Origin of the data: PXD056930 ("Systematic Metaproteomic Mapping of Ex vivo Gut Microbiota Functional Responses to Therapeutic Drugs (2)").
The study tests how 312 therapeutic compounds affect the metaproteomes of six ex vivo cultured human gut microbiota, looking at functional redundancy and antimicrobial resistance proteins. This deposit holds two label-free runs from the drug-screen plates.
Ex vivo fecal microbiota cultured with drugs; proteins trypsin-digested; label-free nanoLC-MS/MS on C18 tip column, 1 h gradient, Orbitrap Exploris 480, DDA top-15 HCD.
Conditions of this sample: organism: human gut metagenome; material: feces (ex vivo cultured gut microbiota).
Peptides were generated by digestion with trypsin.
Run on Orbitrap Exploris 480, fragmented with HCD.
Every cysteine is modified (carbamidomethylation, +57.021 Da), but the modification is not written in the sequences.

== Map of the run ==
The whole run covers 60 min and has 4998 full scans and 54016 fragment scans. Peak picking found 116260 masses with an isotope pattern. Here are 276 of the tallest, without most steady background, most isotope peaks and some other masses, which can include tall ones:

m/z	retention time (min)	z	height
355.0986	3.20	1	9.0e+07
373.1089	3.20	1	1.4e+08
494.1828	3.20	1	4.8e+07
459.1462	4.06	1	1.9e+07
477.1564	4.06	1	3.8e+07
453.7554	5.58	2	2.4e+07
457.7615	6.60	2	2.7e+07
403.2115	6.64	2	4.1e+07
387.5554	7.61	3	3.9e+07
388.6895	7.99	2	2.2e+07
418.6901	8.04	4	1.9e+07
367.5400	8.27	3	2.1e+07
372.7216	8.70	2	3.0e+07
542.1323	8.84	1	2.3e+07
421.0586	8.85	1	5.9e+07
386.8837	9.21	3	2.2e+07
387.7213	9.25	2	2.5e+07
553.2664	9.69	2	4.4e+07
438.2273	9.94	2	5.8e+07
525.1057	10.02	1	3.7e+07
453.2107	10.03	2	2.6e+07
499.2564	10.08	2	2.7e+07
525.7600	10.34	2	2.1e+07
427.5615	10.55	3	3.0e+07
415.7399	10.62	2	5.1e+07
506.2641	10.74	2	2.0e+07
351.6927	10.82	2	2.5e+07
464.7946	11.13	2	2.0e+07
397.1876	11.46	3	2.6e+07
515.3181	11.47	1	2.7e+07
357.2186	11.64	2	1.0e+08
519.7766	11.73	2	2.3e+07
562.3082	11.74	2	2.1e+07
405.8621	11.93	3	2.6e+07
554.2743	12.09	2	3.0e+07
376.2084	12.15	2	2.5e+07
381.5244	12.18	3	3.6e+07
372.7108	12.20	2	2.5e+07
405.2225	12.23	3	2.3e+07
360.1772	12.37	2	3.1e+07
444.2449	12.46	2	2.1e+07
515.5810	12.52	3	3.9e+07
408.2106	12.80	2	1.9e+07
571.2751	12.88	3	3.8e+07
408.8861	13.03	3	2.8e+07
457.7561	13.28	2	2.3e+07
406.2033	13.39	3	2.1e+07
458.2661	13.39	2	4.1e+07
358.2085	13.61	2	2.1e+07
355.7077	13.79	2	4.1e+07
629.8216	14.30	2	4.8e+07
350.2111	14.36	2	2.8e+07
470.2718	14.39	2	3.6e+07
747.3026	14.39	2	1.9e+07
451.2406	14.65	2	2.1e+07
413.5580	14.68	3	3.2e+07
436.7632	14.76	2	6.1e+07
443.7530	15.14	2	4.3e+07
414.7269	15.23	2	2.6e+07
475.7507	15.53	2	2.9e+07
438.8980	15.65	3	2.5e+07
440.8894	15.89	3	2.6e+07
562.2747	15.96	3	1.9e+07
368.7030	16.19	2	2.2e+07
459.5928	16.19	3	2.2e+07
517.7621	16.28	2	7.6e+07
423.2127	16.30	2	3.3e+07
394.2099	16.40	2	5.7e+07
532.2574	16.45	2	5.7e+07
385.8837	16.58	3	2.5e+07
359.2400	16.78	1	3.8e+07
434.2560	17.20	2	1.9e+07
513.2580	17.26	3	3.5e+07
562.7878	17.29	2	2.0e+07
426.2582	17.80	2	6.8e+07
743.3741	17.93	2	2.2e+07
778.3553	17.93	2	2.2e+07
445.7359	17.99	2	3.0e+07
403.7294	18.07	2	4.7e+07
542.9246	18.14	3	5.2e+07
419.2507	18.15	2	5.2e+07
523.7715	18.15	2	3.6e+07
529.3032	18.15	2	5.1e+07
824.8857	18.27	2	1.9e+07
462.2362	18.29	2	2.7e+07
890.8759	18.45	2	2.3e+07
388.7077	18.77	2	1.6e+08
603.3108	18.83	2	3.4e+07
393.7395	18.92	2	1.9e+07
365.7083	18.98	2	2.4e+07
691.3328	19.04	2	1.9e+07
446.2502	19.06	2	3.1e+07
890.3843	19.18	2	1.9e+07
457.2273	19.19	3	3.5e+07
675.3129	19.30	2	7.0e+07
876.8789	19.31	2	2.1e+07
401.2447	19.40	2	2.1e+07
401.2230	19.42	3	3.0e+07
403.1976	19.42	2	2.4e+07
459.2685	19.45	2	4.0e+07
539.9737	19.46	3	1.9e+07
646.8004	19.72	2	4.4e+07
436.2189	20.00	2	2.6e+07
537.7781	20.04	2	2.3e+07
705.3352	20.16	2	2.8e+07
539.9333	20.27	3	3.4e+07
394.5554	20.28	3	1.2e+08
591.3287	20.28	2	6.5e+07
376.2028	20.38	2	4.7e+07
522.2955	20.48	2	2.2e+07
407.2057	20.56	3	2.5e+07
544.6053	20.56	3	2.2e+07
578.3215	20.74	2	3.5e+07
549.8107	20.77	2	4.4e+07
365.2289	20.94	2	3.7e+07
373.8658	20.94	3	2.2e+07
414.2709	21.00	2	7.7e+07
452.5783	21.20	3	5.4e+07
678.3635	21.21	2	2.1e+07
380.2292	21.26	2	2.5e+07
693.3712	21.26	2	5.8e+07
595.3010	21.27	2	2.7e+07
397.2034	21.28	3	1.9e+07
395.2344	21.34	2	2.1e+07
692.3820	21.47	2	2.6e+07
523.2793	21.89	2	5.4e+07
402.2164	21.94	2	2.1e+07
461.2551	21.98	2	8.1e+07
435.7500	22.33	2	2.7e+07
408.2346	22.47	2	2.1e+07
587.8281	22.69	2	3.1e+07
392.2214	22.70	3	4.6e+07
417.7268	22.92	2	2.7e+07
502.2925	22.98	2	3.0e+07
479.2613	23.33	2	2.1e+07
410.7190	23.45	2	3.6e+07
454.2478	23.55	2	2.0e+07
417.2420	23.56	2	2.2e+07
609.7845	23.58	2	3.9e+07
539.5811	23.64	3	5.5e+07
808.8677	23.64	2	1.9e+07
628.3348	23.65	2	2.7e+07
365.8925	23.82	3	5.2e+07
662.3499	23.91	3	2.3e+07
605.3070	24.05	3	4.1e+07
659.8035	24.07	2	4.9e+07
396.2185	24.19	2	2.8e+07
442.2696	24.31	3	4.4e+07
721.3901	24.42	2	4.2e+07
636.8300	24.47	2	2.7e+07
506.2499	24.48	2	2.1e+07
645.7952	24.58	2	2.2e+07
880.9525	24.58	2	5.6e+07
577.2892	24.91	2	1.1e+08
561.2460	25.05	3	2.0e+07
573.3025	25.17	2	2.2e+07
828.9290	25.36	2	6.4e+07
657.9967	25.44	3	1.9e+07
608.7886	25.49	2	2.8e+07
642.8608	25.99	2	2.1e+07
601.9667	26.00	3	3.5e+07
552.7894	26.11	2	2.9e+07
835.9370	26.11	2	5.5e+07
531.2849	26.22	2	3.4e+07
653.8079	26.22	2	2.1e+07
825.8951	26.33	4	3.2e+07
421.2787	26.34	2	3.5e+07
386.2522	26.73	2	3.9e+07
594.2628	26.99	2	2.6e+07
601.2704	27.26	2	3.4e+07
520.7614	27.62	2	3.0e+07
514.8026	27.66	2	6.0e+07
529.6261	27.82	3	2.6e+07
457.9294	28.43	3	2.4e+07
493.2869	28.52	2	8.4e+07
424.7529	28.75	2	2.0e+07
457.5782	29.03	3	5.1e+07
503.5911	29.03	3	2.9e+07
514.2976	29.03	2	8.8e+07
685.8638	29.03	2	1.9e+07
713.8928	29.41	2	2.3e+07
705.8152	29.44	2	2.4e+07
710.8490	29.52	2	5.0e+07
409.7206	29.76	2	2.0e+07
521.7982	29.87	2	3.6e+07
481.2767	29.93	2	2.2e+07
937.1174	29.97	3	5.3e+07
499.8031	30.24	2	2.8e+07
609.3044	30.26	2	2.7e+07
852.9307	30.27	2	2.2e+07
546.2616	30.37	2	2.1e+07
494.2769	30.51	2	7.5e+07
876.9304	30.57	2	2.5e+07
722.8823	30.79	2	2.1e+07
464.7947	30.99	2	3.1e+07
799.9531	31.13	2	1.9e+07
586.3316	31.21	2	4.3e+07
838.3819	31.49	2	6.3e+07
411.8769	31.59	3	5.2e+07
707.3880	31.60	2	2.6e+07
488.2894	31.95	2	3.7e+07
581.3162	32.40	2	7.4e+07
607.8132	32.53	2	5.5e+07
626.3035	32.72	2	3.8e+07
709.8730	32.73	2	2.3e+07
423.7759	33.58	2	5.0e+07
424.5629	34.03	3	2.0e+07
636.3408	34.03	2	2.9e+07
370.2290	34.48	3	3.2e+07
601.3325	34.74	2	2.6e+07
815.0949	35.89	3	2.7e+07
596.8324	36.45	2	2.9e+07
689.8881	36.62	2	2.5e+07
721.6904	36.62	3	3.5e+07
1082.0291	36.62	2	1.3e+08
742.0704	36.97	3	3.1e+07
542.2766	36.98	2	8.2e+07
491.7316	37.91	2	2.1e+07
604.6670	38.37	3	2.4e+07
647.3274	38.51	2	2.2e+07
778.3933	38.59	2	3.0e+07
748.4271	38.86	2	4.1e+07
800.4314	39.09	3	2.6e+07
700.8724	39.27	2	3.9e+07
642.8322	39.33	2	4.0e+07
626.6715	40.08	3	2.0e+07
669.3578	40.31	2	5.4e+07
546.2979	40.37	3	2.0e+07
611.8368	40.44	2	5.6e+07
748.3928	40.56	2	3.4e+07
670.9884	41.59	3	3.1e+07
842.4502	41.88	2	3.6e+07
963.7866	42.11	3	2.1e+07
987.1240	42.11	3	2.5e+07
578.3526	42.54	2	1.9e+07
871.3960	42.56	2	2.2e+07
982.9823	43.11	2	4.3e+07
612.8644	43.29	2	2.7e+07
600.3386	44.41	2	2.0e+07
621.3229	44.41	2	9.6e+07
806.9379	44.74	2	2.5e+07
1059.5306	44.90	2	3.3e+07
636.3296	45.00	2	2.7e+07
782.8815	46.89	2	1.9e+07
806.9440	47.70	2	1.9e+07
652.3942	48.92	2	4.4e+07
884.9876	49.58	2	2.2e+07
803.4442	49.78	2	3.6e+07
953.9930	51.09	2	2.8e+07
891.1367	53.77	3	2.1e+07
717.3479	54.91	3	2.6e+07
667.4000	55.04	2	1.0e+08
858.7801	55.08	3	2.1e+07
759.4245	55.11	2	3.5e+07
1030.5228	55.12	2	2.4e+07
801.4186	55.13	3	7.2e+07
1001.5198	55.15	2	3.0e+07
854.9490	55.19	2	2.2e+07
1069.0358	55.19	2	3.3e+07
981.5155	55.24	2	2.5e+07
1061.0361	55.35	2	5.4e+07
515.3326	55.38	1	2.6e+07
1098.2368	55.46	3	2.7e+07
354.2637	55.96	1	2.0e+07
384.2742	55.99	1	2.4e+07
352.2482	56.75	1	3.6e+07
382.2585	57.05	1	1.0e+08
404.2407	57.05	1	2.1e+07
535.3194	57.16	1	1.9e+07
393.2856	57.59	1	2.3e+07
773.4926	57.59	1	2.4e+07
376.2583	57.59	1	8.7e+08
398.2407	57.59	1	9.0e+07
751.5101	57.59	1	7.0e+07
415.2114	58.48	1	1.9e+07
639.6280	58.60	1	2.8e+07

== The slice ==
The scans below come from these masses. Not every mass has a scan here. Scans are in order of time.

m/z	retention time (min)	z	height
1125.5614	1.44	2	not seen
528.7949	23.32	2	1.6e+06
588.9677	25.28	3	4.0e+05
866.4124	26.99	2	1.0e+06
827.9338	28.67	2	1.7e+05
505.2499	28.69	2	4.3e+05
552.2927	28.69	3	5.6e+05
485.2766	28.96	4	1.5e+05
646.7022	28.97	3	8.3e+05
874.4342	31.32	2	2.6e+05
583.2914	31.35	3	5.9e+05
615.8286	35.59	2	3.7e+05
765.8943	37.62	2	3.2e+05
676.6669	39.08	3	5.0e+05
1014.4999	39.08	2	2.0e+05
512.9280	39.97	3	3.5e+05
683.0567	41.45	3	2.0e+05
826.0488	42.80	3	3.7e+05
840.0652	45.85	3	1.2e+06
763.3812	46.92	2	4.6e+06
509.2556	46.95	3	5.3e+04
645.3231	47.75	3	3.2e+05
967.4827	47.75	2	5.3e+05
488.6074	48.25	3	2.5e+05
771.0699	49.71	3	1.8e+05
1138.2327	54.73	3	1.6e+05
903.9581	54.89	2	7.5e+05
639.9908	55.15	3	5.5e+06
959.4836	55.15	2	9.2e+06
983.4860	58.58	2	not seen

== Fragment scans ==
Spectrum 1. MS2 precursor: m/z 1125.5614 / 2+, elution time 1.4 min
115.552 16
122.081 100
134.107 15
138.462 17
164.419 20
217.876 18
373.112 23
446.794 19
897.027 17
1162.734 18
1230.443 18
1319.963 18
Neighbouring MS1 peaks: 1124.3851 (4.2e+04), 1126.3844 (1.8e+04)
Identified fragments: 373.112 = b3
Likeliest peptide: DCPTARTDIGDVQILSSFVR (about even, 60%); else another sequence or form (about even, 40%)

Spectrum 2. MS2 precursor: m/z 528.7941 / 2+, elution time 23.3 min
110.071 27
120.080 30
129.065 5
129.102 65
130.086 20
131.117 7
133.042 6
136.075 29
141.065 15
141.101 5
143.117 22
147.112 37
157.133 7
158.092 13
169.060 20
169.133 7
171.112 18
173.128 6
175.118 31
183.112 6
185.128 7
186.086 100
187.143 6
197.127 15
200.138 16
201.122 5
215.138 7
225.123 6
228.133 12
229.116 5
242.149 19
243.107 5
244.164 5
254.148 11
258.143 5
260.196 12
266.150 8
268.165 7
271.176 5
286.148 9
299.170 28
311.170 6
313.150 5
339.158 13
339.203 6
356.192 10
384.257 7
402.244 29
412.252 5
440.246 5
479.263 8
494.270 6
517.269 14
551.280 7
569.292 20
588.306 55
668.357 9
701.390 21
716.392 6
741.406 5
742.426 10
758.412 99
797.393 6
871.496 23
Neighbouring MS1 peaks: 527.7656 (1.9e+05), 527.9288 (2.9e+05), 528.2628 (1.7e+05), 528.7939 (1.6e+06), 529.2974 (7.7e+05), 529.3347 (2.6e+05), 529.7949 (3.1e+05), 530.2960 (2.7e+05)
Identified fragments: 143.117 = IG-CO internal | 157.133 = IA-CO internal | 158.092 = a2 | 169.060 = b2-NH3 | 171.112 = IG internal | 175.118 = y1 | 185.128 = IA internal | 186.086 = b2 | 200.138 = NI-CO internal | 228.133 = NI internal | 242.149 = GIA internal | 271.176 = a3 | 286.148 = y2-NH3 | 299.170 = b3 | 356.192 = b4 | 402.244 = y3 | 517.269 = y4 | 588.306 = y5 | 701.390 = y6 | 758.412 = y7 | 871.496 = y8
Likeliest peptide: ANIGIADVQR (almost certain, 99%)

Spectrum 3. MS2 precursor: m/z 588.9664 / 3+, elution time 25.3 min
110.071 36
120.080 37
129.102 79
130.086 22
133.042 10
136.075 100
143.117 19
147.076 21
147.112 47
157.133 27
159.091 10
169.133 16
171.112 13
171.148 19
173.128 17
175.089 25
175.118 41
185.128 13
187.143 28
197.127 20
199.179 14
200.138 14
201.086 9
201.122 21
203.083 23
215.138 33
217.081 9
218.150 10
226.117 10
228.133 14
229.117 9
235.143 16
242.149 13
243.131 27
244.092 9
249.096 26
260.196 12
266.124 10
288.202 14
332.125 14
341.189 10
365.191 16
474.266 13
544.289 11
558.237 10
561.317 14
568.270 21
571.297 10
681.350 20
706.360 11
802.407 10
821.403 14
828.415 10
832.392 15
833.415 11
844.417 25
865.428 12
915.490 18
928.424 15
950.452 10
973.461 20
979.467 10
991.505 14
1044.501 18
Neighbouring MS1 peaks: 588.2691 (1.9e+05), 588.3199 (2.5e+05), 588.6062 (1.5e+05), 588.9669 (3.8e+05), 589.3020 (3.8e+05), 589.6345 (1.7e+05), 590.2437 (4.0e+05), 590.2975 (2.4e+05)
Identified fragments: 110.071 = immonium H | 129.102 = y1-H2O | 130.086 = y1-NH3 | 136.075 = immonium Y | 147.112 = y1 | 249.096 = b2-NH3 | 266.124 = b2 | 341.189 = y3 | 365.191 = b3 | 544.289 = b5-NH3 | 561.317 = b5 | 571.297 = y5 | 706.360 = b6-H2O | 928.424 = y8
Likeliest peptide: QHVPVYINENMVGHK (almost certain, 99%)

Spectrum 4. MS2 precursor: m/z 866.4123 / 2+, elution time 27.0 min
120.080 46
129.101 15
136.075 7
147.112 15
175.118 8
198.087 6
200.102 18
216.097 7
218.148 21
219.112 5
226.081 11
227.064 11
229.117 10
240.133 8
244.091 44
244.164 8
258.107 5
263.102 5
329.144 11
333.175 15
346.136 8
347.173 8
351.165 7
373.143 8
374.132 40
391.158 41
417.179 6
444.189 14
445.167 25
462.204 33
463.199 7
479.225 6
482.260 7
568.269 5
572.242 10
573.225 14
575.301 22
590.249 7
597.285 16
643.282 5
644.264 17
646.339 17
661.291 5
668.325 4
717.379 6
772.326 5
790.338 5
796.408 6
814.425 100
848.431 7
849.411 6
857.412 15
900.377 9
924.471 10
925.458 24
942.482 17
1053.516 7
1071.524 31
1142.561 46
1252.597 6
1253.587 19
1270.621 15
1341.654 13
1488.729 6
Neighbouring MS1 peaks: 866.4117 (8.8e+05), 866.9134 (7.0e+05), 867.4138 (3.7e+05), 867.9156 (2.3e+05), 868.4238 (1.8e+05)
Identified fragments: 120.080 = immonium F | 129.101 = y1-H2O | 147.112 = y1 | 200.102 = AQ internal | 216.097 = a2 | 218.148 = y2 | 219.112 = FA internal | 226.081 = b2-H2O | 227.064 = b2-NH3 | 240.133 = PAA internal | 244.091 = b2 | 258.107 = EQ internal | 263.102 = DF internal | 329.144 = QAE internal | 333.175 = y3 | 373.143 = b3-H2O | 374.132 = b3-NH3 | 391.158 = b3 | 444.189 = b4-H2O | 445.167 = b4-NH3 | 482.260 = PAALE internal | 572.242 = b5-H2O | 573.225 = b5-NH3 | 575.301 = y5 | 590.249 = b5 | 597.285 = PAALED internal | 643.282 = b6-H2O | 644.264 = b6-NH3 | 646.339 = y6 | 661.291 = b6 | 717.379 = y7 | 772.326 = b7-H2O | 790.338 = b7 | 796.408 = y8-H2O | 814.425 = y8 | 857.412 = prec-H2O²⁺ | 900.377 = b8-H2O | 924.471 = y9-H2O | 925.458 = y9-NH3 | 942.482 = y9 | 1053.516 = y10-H2O | 1071.524 = y10 | 1142.561 = y11 | 1252.597 = b12-H2O | 1253.587 = b12-NH3 | 1341.654 = y13 | 1488.729 = y14
Likeliest peptide: QDFAQAEQPAALEDAK (almost certain, 99%)

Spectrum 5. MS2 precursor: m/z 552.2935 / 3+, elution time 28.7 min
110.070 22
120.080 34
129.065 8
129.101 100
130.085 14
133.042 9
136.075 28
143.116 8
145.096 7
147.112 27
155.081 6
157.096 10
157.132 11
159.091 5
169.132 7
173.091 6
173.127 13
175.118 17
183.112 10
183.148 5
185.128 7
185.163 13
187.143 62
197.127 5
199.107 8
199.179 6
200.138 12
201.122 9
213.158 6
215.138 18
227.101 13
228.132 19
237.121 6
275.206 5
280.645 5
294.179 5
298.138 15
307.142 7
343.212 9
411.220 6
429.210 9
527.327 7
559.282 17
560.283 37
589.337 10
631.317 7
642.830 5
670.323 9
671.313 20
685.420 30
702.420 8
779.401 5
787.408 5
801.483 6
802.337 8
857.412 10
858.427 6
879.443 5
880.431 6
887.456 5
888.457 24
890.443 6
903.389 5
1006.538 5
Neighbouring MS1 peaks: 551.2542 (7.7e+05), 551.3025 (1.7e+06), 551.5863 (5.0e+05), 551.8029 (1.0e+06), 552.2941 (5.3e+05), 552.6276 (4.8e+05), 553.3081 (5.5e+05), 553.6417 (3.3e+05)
Identified fragments: 129.101 = y1-H2O | 130.085 = y1-NH3 | 147.112 = y1 | 200.138 = a2 | 228.132 = b2 | 275.206 = y2 | 343.212 = y6²⁺ | 685.420 = y6
Likeliest peptide: INLNDGDEVPEALKK (highly likely, 90%)

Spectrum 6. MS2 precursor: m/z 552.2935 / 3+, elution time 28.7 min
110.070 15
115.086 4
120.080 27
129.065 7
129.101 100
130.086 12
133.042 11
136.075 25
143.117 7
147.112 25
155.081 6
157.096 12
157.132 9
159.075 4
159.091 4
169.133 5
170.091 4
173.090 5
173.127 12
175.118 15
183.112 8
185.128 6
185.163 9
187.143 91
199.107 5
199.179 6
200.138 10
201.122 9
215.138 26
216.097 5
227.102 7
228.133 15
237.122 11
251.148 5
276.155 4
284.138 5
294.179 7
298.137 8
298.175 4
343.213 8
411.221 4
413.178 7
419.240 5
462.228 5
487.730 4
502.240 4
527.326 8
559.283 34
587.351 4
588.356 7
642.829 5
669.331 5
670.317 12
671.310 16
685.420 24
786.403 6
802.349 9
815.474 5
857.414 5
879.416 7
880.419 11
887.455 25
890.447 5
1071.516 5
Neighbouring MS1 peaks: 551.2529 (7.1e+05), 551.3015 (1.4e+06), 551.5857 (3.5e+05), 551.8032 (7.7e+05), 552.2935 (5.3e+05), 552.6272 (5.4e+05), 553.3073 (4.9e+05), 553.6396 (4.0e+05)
The same precursor as scan 5 and at about the same time. The peaks in common include scan 5's b2, y1, y6 and y6²⁺.
Identified fragments: 129.101 = y1-H2O | 130.086 = y1-NH3 | 147.112 = y1 | 200.138 = a2 | 228.133 = b2 | 343.213 = y6²⁺ | 685.420 = y6
Likeliest peptide: INLNDGDEVPEALKK (about even, 60%); else another sequence or form (about even, 40%)

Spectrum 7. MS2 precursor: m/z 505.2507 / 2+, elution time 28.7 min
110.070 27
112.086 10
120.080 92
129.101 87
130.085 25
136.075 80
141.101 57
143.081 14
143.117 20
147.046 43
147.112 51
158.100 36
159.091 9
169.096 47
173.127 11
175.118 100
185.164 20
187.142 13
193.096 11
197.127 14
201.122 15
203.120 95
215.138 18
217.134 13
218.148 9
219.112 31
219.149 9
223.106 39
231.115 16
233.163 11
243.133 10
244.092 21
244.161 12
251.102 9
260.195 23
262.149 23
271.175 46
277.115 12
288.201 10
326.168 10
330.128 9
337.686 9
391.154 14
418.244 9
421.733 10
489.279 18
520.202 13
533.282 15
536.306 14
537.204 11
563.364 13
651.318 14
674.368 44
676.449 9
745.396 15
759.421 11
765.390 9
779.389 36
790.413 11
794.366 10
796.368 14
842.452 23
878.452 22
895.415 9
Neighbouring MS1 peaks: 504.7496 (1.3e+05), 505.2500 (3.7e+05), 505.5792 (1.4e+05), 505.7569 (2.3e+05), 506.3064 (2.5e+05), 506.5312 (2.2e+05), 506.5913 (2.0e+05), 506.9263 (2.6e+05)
Identified fragments: 120.080 = immonium F | 129.101 = y1-H2O | 130.085 = y1-NH3 | 147.112 = y1 | 203.120 = a2 | 231.115 = b2 | 260.195 = y2 | 520.202 = NEFE internal | 536.306 = y4 | 779.389 = y6 | 878.452 = y7
Likeliest peptide: MVNEFEIK (highly likely, 90%)

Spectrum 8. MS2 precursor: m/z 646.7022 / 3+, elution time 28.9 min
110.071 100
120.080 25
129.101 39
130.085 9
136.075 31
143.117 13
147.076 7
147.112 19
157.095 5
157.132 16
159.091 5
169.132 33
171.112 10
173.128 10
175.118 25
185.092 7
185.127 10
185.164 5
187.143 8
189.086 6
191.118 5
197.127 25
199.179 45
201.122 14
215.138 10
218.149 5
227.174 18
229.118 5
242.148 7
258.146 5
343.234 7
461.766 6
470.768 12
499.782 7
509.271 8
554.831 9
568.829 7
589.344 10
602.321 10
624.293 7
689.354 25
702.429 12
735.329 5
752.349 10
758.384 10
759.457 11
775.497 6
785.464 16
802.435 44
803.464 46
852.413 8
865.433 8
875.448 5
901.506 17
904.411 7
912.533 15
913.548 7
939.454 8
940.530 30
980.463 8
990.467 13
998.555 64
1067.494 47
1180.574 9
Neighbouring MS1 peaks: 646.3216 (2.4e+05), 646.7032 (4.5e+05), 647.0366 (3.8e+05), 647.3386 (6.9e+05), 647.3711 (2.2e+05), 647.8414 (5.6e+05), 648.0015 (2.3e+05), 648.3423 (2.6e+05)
Identified fragments: 110.071 = immonium H | 120.080 = b2-NH3²⁺ | 136.075 = immonium Y | 143.117 = VA-CO internal | 169.132 = PV-CO internal | 171.112 = VA internal | 173.128 = LS-CO internal | 175.118 = y1 | 187.143 = IT-CO internal | 197.127 = PV internal | 201.122 = LS internal | 215.138 = IT internal | 229.118 = VE internal | 242.148 = AAV internal | 461.766 = b8-H2O²⁺ | 470.768 = b8²⁺ | 499.782 = y10²⁺ | 568.829 = b10²⁺ | 589.344 = b5 | 602.321 = y6 | 689.354 = y7 | 702.429 = b6 | 785.464 = b7-H2O | 802.435 = y8 | 901.506 = y9 | 912.533 = a8 | 940.530 = b8 | 998.555 = y10
Likeliest peptide: RVVAYITHPVLSGAAVER (almost certain, 99%)

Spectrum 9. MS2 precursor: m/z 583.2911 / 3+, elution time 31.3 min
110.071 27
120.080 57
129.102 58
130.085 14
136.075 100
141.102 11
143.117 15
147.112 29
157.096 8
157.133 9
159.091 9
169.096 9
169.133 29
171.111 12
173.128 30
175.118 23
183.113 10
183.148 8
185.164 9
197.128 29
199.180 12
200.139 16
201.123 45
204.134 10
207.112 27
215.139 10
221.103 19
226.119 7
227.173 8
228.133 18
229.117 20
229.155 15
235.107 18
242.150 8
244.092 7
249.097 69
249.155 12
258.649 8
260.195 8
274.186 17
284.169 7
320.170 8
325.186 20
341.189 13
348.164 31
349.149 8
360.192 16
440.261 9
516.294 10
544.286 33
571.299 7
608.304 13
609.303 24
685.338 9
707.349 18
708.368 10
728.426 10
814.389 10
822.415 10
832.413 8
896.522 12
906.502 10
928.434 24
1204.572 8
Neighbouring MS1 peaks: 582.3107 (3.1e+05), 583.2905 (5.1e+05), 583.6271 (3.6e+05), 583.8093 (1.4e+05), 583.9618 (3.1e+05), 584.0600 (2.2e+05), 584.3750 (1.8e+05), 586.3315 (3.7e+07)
Compared with scan 3, the neutral mass is about 17.03 Da lighter. The peaks in common include that scan's y1, y3, y5 and y8. Moved by the same mass: that scan's b2 to 249.097, b3 to 348.164, b5 to 544.286.
Identified fragments: 110.071 = immonium H | 129.102 = y1-H2O | 130.085 = y1-NH3 | 136.075 = immonium Y | 147.112 = y1 | 221.103 = a2 | 249.097 = b2 | 284.169 = y2 | 320.170 = a3 | 341.189 = y3 | 348.164 = b3 | 360.192 = PVY internal | 440.261 = y4 | 516.294 = a5 | 544.286 = b5 | 571.299 = y5 | 685.338 = y6 | 707.349 = b6 | 814.389 = y7 | 928.434 = y8 | 1204.572 = y10
Likeliest peptide: [-17.0265]-QHVPVYINENMVGHK (almost certain, 99%)

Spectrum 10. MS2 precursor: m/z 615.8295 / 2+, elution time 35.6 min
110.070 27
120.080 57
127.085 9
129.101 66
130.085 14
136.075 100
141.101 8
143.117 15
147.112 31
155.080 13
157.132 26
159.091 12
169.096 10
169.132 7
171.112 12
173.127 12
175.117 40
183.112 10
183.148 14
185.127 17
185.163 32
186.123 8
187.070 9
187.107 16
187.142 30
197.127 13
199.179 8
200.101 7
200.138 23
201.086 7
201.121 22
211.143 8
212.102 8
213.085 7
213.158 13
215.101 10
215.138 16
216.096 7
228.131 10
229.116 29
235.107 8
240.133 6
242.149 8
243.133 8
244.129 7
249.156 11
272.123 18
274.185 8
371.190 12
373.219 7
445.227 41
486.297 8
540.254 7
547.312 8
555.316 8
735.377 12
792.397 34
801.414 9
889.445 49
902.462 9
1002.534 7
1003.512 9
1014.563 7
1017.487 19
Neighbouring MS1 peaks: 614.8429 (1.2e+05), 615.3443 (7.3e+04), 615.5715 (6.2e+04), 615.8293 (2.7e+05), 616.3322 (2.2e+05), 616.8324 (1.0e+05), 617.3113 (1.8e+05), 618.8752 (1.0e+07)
Identified fragments: 175.117 = y1 | 201.121 = a2 | 212.102 = PGG internal | 229.116 = b2 | 445.227 = y9²⁺ | 547.312 = y5 | 735.377 = y7 | 792.397 = y8 | 889.445 = y9 | 1002.534 = y10
Likeliest peptide: LDLPGGMSTIAR (almost certain, 99%)

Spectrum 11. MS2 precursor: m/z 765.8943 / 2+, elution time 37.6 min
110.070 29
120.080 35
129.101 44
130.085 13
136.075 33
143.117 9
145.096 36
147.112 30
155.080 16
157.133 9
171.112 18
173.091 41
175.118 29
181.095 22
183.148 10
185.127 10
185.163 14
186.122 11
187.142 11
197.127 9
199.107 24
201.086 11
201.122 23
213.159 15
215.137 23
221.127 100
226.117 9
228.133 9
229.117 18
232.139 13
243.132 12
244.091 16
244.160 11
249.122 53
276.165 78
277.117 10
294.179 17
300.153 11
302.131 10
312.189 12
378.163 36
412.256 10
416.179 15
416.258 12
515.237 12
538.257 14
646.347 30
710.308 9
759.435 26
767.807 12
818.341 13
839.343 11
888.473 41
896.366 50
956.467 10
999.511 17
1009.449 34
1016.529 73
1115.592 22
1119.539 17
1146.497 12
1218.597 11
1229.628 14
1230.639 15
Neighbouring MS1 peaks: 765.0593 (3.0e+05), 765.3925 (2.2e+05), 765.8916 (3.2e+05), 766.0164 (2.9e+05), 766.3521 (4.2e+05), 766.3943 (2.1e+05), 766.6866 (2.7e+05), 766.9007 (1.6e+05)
Identified fragments: 145.096 = a2 | 155.080 = b2-H2O | 173.091 = b2 | 175.118 = y1 | 232.139 = y2 | 302.131 = b3 | 416.179 = b4 | 416.258 = y4 | 515.237 = b5 | 646.347 = y6 | 759.435 = y7 | 888.473 = y8 | 999.511 = y9-NH3 | 1016.529 = y9 | 1115.592 = y10 | 1229.628 = y11 | 1230.639 = y11 M+1
Likeliest peptide: TAENVQEITEALGR (almost certain, 99%)

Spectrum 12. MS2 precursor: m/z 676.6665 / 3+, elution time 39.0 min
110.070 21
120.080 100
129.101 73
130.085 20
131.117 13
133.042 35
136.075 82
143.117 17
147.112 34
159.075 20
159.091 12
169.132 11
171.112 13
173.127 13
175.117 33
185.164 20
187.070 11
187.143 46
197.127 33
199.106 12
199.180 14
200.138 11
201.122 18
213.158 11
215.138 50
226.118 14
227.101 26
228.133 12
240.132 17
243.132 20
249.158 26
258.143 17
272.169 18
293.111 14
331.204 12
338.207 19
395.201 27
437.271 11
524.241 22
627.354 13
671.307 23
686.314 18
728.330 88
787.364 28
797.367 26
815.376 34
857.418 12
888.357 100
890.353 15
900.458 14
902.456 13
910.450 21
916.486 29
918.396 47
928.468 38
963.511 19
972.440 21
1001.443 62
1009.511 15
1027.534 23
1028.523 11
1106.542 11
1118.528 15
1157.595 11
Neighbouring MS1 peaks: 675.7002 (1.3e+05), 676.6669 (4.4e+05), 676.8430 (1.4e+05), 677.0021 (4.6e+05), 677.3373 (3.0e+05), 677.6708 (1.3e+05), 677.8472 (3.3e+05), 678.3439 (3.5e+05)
Identified fragments: 120.080 = immonium F | 133.042 = immonium C(cam) | 136.075 = immonium Y | 159.075 = a2 | 175.117 = y1 | 185.164 = IV-CO internal | 187.070 = b2 | 187.143 = TL-CO internal | 197.127 = TL-H2O internal | 200.138 = LN-CO internal | 213.158 = IV internal | 215.138 = TL internal | 228.133 = LN internal | 293.111 = EY internal | 395.201 = y3 | 524.241 = y4 | 671.307 = y5 | 728.330 = y6 | 797.367 = b8-H2O | 815.376 = b8 | 888.357 = y7 | 910.450 = b9-H2O | 928.468 = b9 | 1001.443 = y8 | 1027.534 = b10
Likeliest peptide: EGTLNKGDIVLCGFEYGR (almost certain, 99%)

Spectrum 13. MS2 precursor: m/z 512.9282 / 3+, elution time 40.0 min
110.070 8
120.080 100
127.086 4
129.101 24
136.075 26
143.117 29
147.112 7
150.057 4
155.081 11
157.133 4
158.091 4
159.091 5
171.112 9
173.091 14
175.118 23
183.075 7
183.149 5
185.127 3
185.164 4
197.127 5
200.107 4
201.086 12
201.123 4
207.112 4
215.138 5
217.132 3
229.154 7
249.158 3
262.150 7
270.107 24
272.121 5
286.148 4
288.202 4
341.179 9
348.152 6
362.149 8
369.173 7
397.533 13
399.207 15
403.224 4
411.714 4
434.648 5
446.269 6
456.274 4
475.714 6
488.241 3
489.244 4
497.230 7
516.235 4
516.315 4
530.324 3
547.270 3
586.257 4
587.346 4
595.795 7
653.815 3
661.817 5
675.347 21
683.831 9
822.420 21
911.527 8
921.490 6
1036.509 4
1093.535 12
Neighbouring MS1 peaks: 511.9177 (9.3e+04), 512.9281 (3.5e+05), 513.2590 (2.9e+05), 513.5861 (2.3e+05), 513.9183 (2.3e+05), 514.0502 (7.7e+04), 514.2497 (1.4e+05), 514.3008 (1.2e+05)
Identified fragments: 143.117 = a2 | 158.091 = y1-NH3 | 171.112 = b2 | 175.118 = y1 | 286.148 = y2-H2O | 369.173 = b4-NH3 | 403.224 = y3 | 489.244 = y13³⁺ | 516.315 = y4 | 587.346 = y5 | 683.831 = y12²⁺
Likeliest peptide: AVTNVAELNALVER with a calcium ion in place of two protons (+37.947 Da) (unlocalised) (about even, 40%); else another sequence or form (about even, 60%)

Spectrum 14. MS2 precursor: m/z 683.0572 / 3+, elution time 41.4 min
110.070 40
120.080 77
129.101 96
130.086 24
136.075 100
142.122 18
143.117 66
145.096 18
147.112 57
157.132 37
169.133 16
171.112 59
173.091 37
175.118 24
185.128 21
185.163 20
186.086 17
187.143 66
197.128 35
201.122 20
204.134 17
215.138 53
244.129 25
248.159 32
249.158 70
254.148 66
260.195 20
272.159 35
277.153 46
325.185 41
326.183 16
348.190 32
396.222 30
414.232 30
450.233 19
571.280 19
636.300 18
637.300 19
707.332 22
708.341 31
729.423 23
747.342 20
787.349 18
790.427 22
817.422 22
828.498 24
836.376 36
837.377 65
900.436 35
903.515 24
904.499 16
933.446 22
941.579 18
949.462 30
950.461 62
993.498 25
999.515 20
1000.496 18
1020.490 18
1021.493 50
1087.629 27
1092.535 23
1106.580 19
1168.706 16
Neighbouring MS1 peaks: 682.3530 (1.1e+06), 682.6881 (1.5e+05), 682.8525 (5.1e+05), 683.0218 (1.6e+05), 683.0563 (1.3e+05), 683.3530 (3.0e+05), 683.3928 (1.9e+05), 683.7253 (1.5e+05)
Identified fragments: 110.070 = immonium H | 129.101 = y1-H2O | 130.086 = y1-NH3 | 147.112 = y1 | 187.143 = y3²⁺ | 197.128 = b2-H2O | 215.138 = b2 | 260.195 = y2 | 729.423 = y7 | 828.498 = y8 | 941.579 = y9 | 993.498 = b9 | 1106.580 = b10 | 1168.706 = y11
Likeliest peptide: ITEEVGHINILVNNAGIIK (almost certain, 99%)
Likely co-fragmented peptide: GLTAAIEAADAMTK, 2+, precursor 681.85. Ions: 171.112 = b2 | 248.159 = y2 | 272.159 = b3 | 414.232 = b5 | 450.233 = y4 | 636.300 = y6 | 707.332 = y7 | 836.376 = y8 | 949.462 = y9

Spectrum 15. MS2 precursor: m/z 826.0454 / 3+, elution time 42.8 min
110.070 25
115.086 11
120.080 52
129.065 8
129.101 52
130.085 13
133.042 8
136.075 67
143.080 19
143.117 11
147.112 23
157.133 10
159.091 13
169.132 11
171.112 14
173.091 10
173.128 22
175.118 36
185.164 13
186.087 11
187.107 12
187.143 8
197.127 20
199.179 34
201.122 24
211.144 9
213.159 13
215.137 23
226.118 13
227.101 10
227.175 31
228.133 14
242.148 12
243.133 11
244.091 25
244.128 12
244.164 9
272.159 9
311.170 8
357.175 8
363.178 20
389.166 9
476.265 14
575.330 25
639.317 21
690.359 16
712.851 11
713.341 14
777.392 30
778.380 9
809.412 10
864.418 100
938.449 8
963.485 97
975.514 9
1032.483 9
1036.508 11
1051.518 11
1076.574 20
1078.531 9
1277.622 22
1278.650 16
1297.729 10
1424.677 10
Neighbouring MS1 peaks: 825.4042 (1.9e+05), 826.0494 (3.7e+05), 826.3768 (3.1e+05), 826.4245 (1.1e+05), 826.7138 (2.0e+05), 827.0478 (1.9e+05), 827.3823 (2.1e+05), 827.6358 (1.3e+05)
Identified fragments: 115.086 = a2 | 120.080 = immonium F | 136.075 = immonium Y | 143.080 = b2 | 143.117 = IG-CO internal | 171.112 = IG internal | 173.091 = AT internal | 175.118 = y1 | 185.164 = IV-CO internal | 187.107 = VS internal | 213.159 = IV internal | 226.118 = b3-H2O | 242.148 = QI internal | 244.091 = NE internal | 244.128 = b3 | 357.175 = DQI internal | 363.178 = y3 | 389.166 = ATSE internal | 476.265 = y4 | 575.330 = y5 | 690.359 = y6 | 777.392 = y7 | 864.418 = y8 | 963.485 = y9 | 1076.574 = y10
Likeliest peptide: AATSESFGYNEDQIVSSDVIGMR (almost certain, 99%)

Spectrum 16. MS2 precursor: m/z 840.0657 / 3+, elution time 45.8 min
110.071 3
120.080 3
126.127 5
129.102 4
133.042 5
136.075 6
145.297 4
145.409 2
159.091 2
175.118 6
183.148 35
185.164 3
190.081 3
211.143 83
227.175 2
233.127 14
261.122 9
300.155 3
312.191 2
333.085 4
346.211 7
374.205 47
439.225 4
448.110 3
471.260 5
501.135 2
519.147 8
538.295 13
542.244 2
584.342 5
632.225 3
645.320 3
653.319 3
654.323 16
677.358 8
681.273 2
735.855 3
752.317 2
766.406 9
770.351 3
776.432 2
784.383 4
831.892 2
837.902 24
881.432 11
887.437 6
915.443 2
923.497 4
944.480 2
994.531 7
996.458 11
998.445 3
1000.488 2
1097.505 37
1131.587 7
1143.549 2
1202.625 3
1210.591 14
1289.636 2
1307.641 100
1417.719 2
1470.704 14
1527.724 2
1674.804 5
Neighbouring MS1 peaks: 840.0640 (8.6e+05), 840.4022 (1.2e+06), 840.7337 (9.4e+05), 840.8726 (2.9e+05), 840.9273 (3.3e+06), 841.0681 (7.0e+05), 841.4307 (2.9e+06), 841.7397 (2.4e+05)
Identified fragments: 110.071 = immonium H | 120.080 = immonium F | 133.042 = immonium C(cam) | 136.075 = immonium Y | 175.118 = y1 | 333.085 = b3 | 448.110 = b4 | 501.135 = b5-H2O | 519.147 = b5 | 632.225 = b6 | 677.358 = y5 | 776.432 = y6 | 837.902 = y14²⁺ | 887.437 = y15²⁺ | 923.497 = y7 | 994.531 = y8 | 1131.587 = y9 | 1202.625 = y10 | 1417.719 = y12 | 1674.804 = y14
Likeliest peptide: DGCDAIIVPCNTAHAFVPYLER (almost certain, 99%)

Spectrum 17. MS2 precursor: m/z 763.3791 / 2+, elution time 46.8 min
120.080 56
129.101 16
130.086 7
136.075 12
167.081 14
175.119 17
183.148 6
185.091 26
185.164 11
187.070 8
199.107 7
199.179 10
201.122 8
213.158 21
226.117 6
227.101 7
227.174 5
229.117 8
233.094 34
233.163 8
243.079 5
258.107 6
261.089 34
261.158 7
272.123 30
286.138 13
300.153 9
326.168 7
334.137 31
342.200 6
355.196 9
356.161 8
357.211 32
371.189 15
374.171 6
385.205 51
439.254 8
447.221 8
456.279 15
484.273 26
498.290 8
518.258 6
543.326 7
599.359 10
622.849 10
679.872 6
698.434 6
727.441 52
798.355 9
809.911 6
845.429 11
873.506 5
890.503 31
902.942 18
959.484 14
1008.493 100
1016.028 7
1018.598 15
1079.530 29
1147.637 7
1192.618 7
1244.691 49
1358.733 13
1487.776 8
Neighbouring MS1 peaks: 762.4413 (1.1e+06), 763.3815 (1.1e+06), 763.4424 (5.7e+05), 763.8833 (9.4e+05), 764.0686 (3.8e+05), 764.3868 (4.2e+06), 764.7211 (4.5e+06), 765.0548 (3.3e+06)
Identified fragments: 120.080 = immonium F | 136.075 = immonium Y | 175.119 = y1 | 187.070 = b2 | 334.137 = b3 | 447.221 = b4 | 518.258 = b5 | 798.355 = y6 | 1008.493 = y8 | 1079.530 = y9 | 1192.618 = y10
Likeliest peptide: ADFLAPLTEYTER (almost certain, 99%)

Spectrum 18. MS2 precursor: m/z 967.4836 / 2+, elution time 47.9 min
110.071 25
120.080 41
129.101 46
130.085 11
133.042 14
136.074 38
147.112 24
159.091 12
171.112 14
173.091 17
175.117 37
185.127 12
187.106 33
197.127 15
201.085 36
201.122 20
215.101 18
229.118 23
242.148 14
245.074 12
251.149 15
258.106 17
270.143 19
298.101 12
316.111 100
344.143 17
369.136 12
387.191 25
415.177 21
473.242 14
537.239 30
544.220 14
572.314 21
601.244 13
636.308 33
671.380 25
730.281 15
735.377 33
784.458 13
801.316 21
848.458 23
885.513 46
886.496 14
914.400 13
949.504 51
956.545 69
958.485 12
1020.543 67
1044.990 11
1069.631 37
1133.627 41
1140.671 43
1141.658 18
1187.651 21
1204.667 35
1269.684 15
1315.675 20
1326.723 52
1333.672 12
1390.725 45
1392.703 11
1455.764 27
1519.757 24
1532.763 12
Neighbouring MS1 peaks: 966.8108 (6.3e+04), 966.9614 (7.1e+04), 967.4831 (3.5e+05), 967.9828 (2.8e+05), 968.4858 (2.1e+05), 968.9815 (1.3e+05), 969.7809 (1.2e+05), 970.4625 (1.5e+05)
Identified fragments: 173.091 = a2 | 175.117 = y1 | 185.127 = AL internal | 187.106 = DV-CO internal | 201.085 = b2 | 201.122 = VE-CO internal | 215.101 = DV internal | 229.118 = VE internal | 245.074 = ED internal | 258.106 = GEA internal | 298.101 = b3-H2O | 316.111 = b3 | 344.143 = EDV internal | 415.177 = b4 | 473.242 = y4-CH4SO | 537.239 = y4 | 544.220 = b5 | 572.314 = y5-CH4SO | 601.244 = b6 | 636.308 = y5 | 671.380 = y6-CH4SO | 730.281 = b7 | 735.377 = y6 | 784.458 = y7-CH4SO | 801.316 = b8 | 848.458 = y7 | 885.513 = y8-CH4SO | 914.400 = b9 | 949.504 = y8 | 956.545 = y9-CH4SO | 1020.543 = y9 | 1069.631 = y10-CH4SO | 1133.627 = y10 | 1140.671 = y11-CH4SO | 1204.667 = y11 | 1326.723 = y13-CH4SO | 1390.725 = y13 | 1455.764 = y14-CH4SO | 1519.757 = y14
Likeliest peptide: AEDVEGEALATLVVNTM[+15.9949]R (almost certain, 99%)

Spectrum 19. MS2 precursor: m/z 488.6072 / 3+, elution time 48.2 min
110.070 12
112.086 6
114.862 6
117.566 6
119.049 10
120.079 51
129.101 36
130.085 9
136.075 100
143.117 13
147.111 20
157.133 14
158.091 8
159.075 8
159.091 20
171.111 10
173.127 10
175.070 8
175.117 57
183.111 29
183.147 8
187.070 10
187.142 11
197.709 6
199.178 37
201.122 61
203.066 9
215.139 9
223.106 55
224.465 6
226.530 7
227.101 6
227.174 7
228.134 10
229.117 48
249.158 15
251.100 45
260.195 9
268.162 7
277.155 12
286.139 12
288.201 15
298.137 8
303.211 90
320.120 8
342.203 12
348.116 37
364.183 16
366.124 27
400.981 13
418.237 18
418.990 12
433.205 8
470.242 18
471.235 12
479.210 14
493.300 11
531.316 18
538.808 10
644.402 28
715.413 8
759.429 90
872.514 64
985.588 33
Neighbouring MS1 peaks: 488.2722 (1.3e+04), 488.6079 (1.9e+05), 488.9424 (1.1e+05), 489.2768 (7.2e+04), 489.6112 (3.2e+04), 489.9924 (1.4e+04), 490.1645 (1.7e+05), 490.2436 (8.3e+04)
Identified fragments: 112.086 = immonium R-NH3 | 136.075 = immonium Y | 158.091 = y1-NH3 | 175.070 = DS-CO internal | 175.117 = y1 | 199.178 = LI-CO internal | 201.122 = a2 | 203.066 = DS internal | 223.106 = SY-CO internal | 227.174 = LI internal | 229.117 = b2 | 251.100 = SY internal | 298.137 = b3-H2O | 303.211 = y2 | 348.116 = DSY-H2O internal | 364.183 = SYL internal | 366.124 = DSY internal | 418.237 = y3 | 479.210 = b4 | 493.300 = y8²⁺ | 531.316 = y4 | 644.402 = y5 | 759.429 = y6 | 872.514 = y7 | 985.588 = y8
Likeliest peptide: LDSYLIDLIDKR (almost certain, 99%)

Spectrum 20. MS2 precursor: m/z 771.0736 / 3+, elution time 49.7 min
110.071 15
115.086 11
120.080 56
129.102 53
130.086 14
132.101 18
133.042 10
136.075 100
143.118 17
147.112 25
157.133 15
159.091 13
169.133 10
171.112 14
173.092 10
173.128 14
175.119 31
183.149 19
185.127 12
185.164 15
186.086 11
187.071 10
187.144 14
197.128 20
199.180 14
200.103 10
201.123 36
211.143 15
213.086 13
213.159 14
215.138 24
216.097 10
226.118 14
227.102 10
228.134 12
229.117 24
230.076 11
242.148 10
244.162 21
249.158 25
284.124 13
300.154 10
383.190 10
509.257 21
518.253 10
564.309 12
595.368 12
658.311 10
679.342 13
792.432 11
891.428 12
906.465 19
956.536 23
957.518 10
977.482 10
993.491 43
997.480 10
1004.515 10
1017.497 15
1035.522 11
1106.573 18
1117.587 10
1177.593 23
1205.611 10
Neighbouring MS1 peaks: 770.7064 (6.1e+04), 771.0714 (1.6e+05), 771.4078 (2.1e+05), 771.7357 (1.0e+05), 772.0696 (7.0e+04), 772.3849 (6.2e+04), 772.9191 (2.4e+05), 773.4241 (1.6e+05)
Identified fragments: 110.071 = immonium H | 120.080 = immonium F | 175.119 = y1 | 200.103 = b2 | 300.154 = LEG internal | 509.257 = b10-H2O²⁺ | 564.309 = y4 | 679.342 = y5 | 792.432 = y6 | 906.465 = y7 | 993.491 = y8 | 1017.497 = b10-H2O | 1035.522 = b10 | 1106.573 = y9 | 1205.611 = b12
Likeliest peptide: AQGHLLEGQTVALSNLDEFIR (highly likely, 90%)

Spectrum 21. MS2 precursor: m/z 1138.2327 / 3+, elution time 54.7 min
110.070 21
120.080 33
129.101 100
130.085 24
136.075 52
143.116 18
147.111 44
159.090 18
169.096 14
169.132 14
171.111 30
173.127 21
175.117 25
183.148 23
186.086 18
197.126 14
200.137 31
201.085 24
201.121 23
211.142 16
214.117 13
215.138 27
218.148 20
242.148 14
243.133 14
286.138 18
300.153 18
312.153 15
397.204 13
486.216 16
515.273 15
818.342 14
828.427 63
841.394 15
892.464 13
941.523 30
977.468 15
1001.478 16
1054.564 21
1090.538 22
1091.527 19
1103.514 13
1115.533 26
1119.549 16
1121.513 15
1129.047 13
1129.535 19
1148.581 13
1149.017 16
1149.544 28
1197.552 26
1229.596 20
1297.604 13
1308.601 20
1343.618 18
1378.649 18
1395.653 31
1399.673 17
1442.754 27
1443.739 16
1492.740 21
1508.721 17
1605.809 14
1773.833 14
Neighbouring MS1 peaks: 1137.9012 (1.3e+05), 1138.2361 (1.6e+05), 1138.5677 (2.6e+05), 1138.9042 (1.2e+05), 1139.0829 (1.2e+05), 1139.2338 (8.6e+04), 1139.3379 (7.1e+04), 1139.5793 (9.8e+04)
Identified fragments: 120.080 = immonium F | 129.101 = y1-H2O | 130.085 = y1-NH3 | 136.075 = immonium Y | 147.111 = y1 | 159.090 = immonium W | 173.127 = a2 | 200.137 = y2-H2O | 201.121 = b2 | 218.148 = y2 | 242.148 = VAA internal | 243.133 = y5-H2O²⁺ | 286.138 = DVA internal | 300.153 = y6-H2O²⁺ | 397.204 = PAEV internal | 515.273 = b5 | 892.464 = y8 | 1091.527 = y19-H2O²⁺ | 1115.533 = b11 | 1197.552 = y21-H2O²⁺ | 1308.601 = y11 | 1378.649 = y12-NH3 | 1395.653 = y12 | 1399.673 = y25²⁺ | 1508.721 = y13
Likeliest peptide: SIAKDVLGTDDPAEVQTYLSDWDKFNDVAAK with an M+1 precursor (about even, 45%); else SIAKDVLGTDDPAEVQ[+0.9840]TYLSDWDKFNDVAAK (about even, 45%)

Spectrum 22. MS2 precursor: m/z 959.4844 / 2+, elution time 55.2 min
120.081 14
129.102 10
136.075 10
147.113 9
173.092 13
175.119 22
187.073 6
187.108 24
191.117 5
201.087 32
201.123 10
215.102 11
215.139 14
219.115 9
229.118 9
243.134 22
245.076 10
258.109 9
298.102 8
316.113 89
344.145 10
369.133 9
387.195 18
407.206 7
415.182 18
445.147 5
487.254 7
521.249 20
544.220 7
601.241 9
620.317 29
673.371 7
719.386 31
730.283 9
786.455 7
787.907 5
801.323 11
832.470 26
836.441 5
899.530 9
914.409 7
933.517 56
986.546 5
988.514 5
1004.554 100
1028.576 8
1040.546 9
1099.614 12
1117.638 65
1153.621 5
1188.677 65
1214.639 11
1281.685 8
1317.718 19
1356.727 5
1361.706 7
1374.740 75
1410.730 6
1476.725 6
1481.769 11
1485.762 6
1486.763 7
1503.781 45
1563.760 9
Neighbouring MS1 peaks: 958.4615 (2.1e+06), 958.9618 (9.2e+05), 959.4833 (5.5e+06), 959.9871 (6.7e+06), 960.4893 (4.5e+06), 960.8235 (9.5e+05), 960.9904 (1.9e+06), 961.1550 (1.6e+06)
Against scan 18, this peptide measures about 16.00 Da lighter. The peaks in common include scan 18's b3, b4, b5, b6, b7, b8, b9 and y1. Shifted by that mass: scan 18's y4 to 521.249, y5 to 620.317, y6 to 719.386, y7 to 832.470, y8 to 933.517.
Identified fragments: 173.092 = a2 | 175.119 = y1 | 187.108 = DV-CO internal | 201.087 = b2 | 201.123 = VE-CO internal | 215.102 = DV internal | 215.139 = TL internal | 229.118 = VE internal | 245.076 = ED internal | 258.109 = GEA internal | 298.102 = b3-H2O | 316.113 = b3 | 344.145 = EDV internal | 407.206 = y3 | 415.182 = b4 | 521.249 = y4 | 544.220 = b5 | 601.241 = b6 | 620.317 = y5 | 719.386 = y6 | 730.283 = b7 | 801.323 = b8 | 832.470 = y7 | 914.409 = b9 | 933.517 = y8 | 986.546 = y9-H2O | 1004.554 = y9 | 1117.638 = y10 | 1188.677 = y11 | 1317.718 = y12 | 1356.727 = y13-H2O | 1374.740 = y13 | 1485.762 = y14-H2O | 1486.763 = y14-NH3 | 1503.781 = y14
Likeliest peptide: AEDVEGEALATLVVNTMR (almost certain, 99%)

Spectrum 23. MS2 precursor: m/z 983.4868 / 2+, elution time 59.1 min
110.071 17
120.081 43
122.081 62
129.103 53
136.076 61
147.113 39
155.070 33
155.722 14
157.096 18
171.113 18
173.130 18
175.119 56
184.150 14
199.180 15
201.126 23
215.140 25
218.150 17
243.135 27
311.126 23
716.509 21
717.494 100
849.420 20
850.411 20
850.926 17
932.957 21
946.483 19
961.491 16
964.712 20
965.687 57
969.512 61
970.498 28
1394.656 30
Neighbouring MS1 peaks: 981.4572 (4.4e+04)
Identified fragments: nothing assigned
Likeliest peptide: none found

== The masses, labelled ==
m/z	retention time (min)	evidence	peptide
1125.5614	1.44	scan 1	DCPTARTDIGDVQILSSFVR (uncertain)
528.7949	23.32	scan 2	ANIGIADVQR
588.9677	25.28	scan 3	QHVPVYINENMVGHK
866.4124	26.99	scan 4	QDFAQAEQPAALEDAK
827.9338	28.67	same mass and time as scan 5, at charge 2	INLNDGDEVPEALKK
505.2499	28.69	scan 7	MVNEFEIK
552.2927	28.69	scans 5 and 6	INLNDGDEVPEALKK
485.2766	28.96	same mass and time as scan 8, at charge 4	RVVAYITHPVLSGAAVER
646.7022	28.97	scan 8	RVVAYITHPVLSGAAVER
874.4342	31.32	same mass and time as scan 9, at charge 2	[-17.0265]-QHVPVYINENMVGHK
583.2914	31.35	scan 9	[-17.0265]-QHVPVYINENMVGHK
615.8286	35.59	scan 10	LDLPGGMSTIAR
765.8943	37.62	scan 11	TAENVQEITEALGR
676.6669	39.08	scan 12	EGTLNKGDIVLCGFEYGR
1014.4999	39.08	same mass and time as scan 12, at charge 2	EGTLNKGDIVLCGFEYGR
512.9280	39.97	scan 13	AVTNVAELNALVER plus a calcium ion in place of two protons (+37.947 Da), site not determined (only a guess)
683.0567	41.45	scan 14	ITEEVGHINILVNNAGIIK
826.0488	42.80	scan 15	AATSESFGYNEDQIVSSDVIGMR
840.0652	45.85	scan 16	DGCDAIIVPCNTAHAFVPYLER
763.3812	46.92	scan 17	ADFLAPLTEYTER
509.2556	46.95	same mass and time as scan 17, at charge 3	ADFLAPLTEYTER
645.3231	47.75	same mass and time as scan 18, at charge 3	AEDVEGEALATLVVNTM[+15.9949]R
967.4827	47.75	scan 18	AEDVEGEALATLVVNTM[+15.9949]R
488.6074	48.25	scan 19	LDSYLIDLIDKR
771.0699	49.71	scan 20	AQGHLLEGQTVALSNLDEFIR
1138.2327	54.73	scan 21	SIAKDVLGTDDPAEVQTYLSDWDKFNDVAAK with an M+1 precursor (uncertain)
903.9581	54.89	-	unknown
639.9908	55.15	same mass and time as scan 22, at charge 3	AEDVEGEALATLVVNTMR
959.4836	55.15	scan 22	AEDVEGEALATLVVNTMR
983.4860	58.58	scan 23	unknown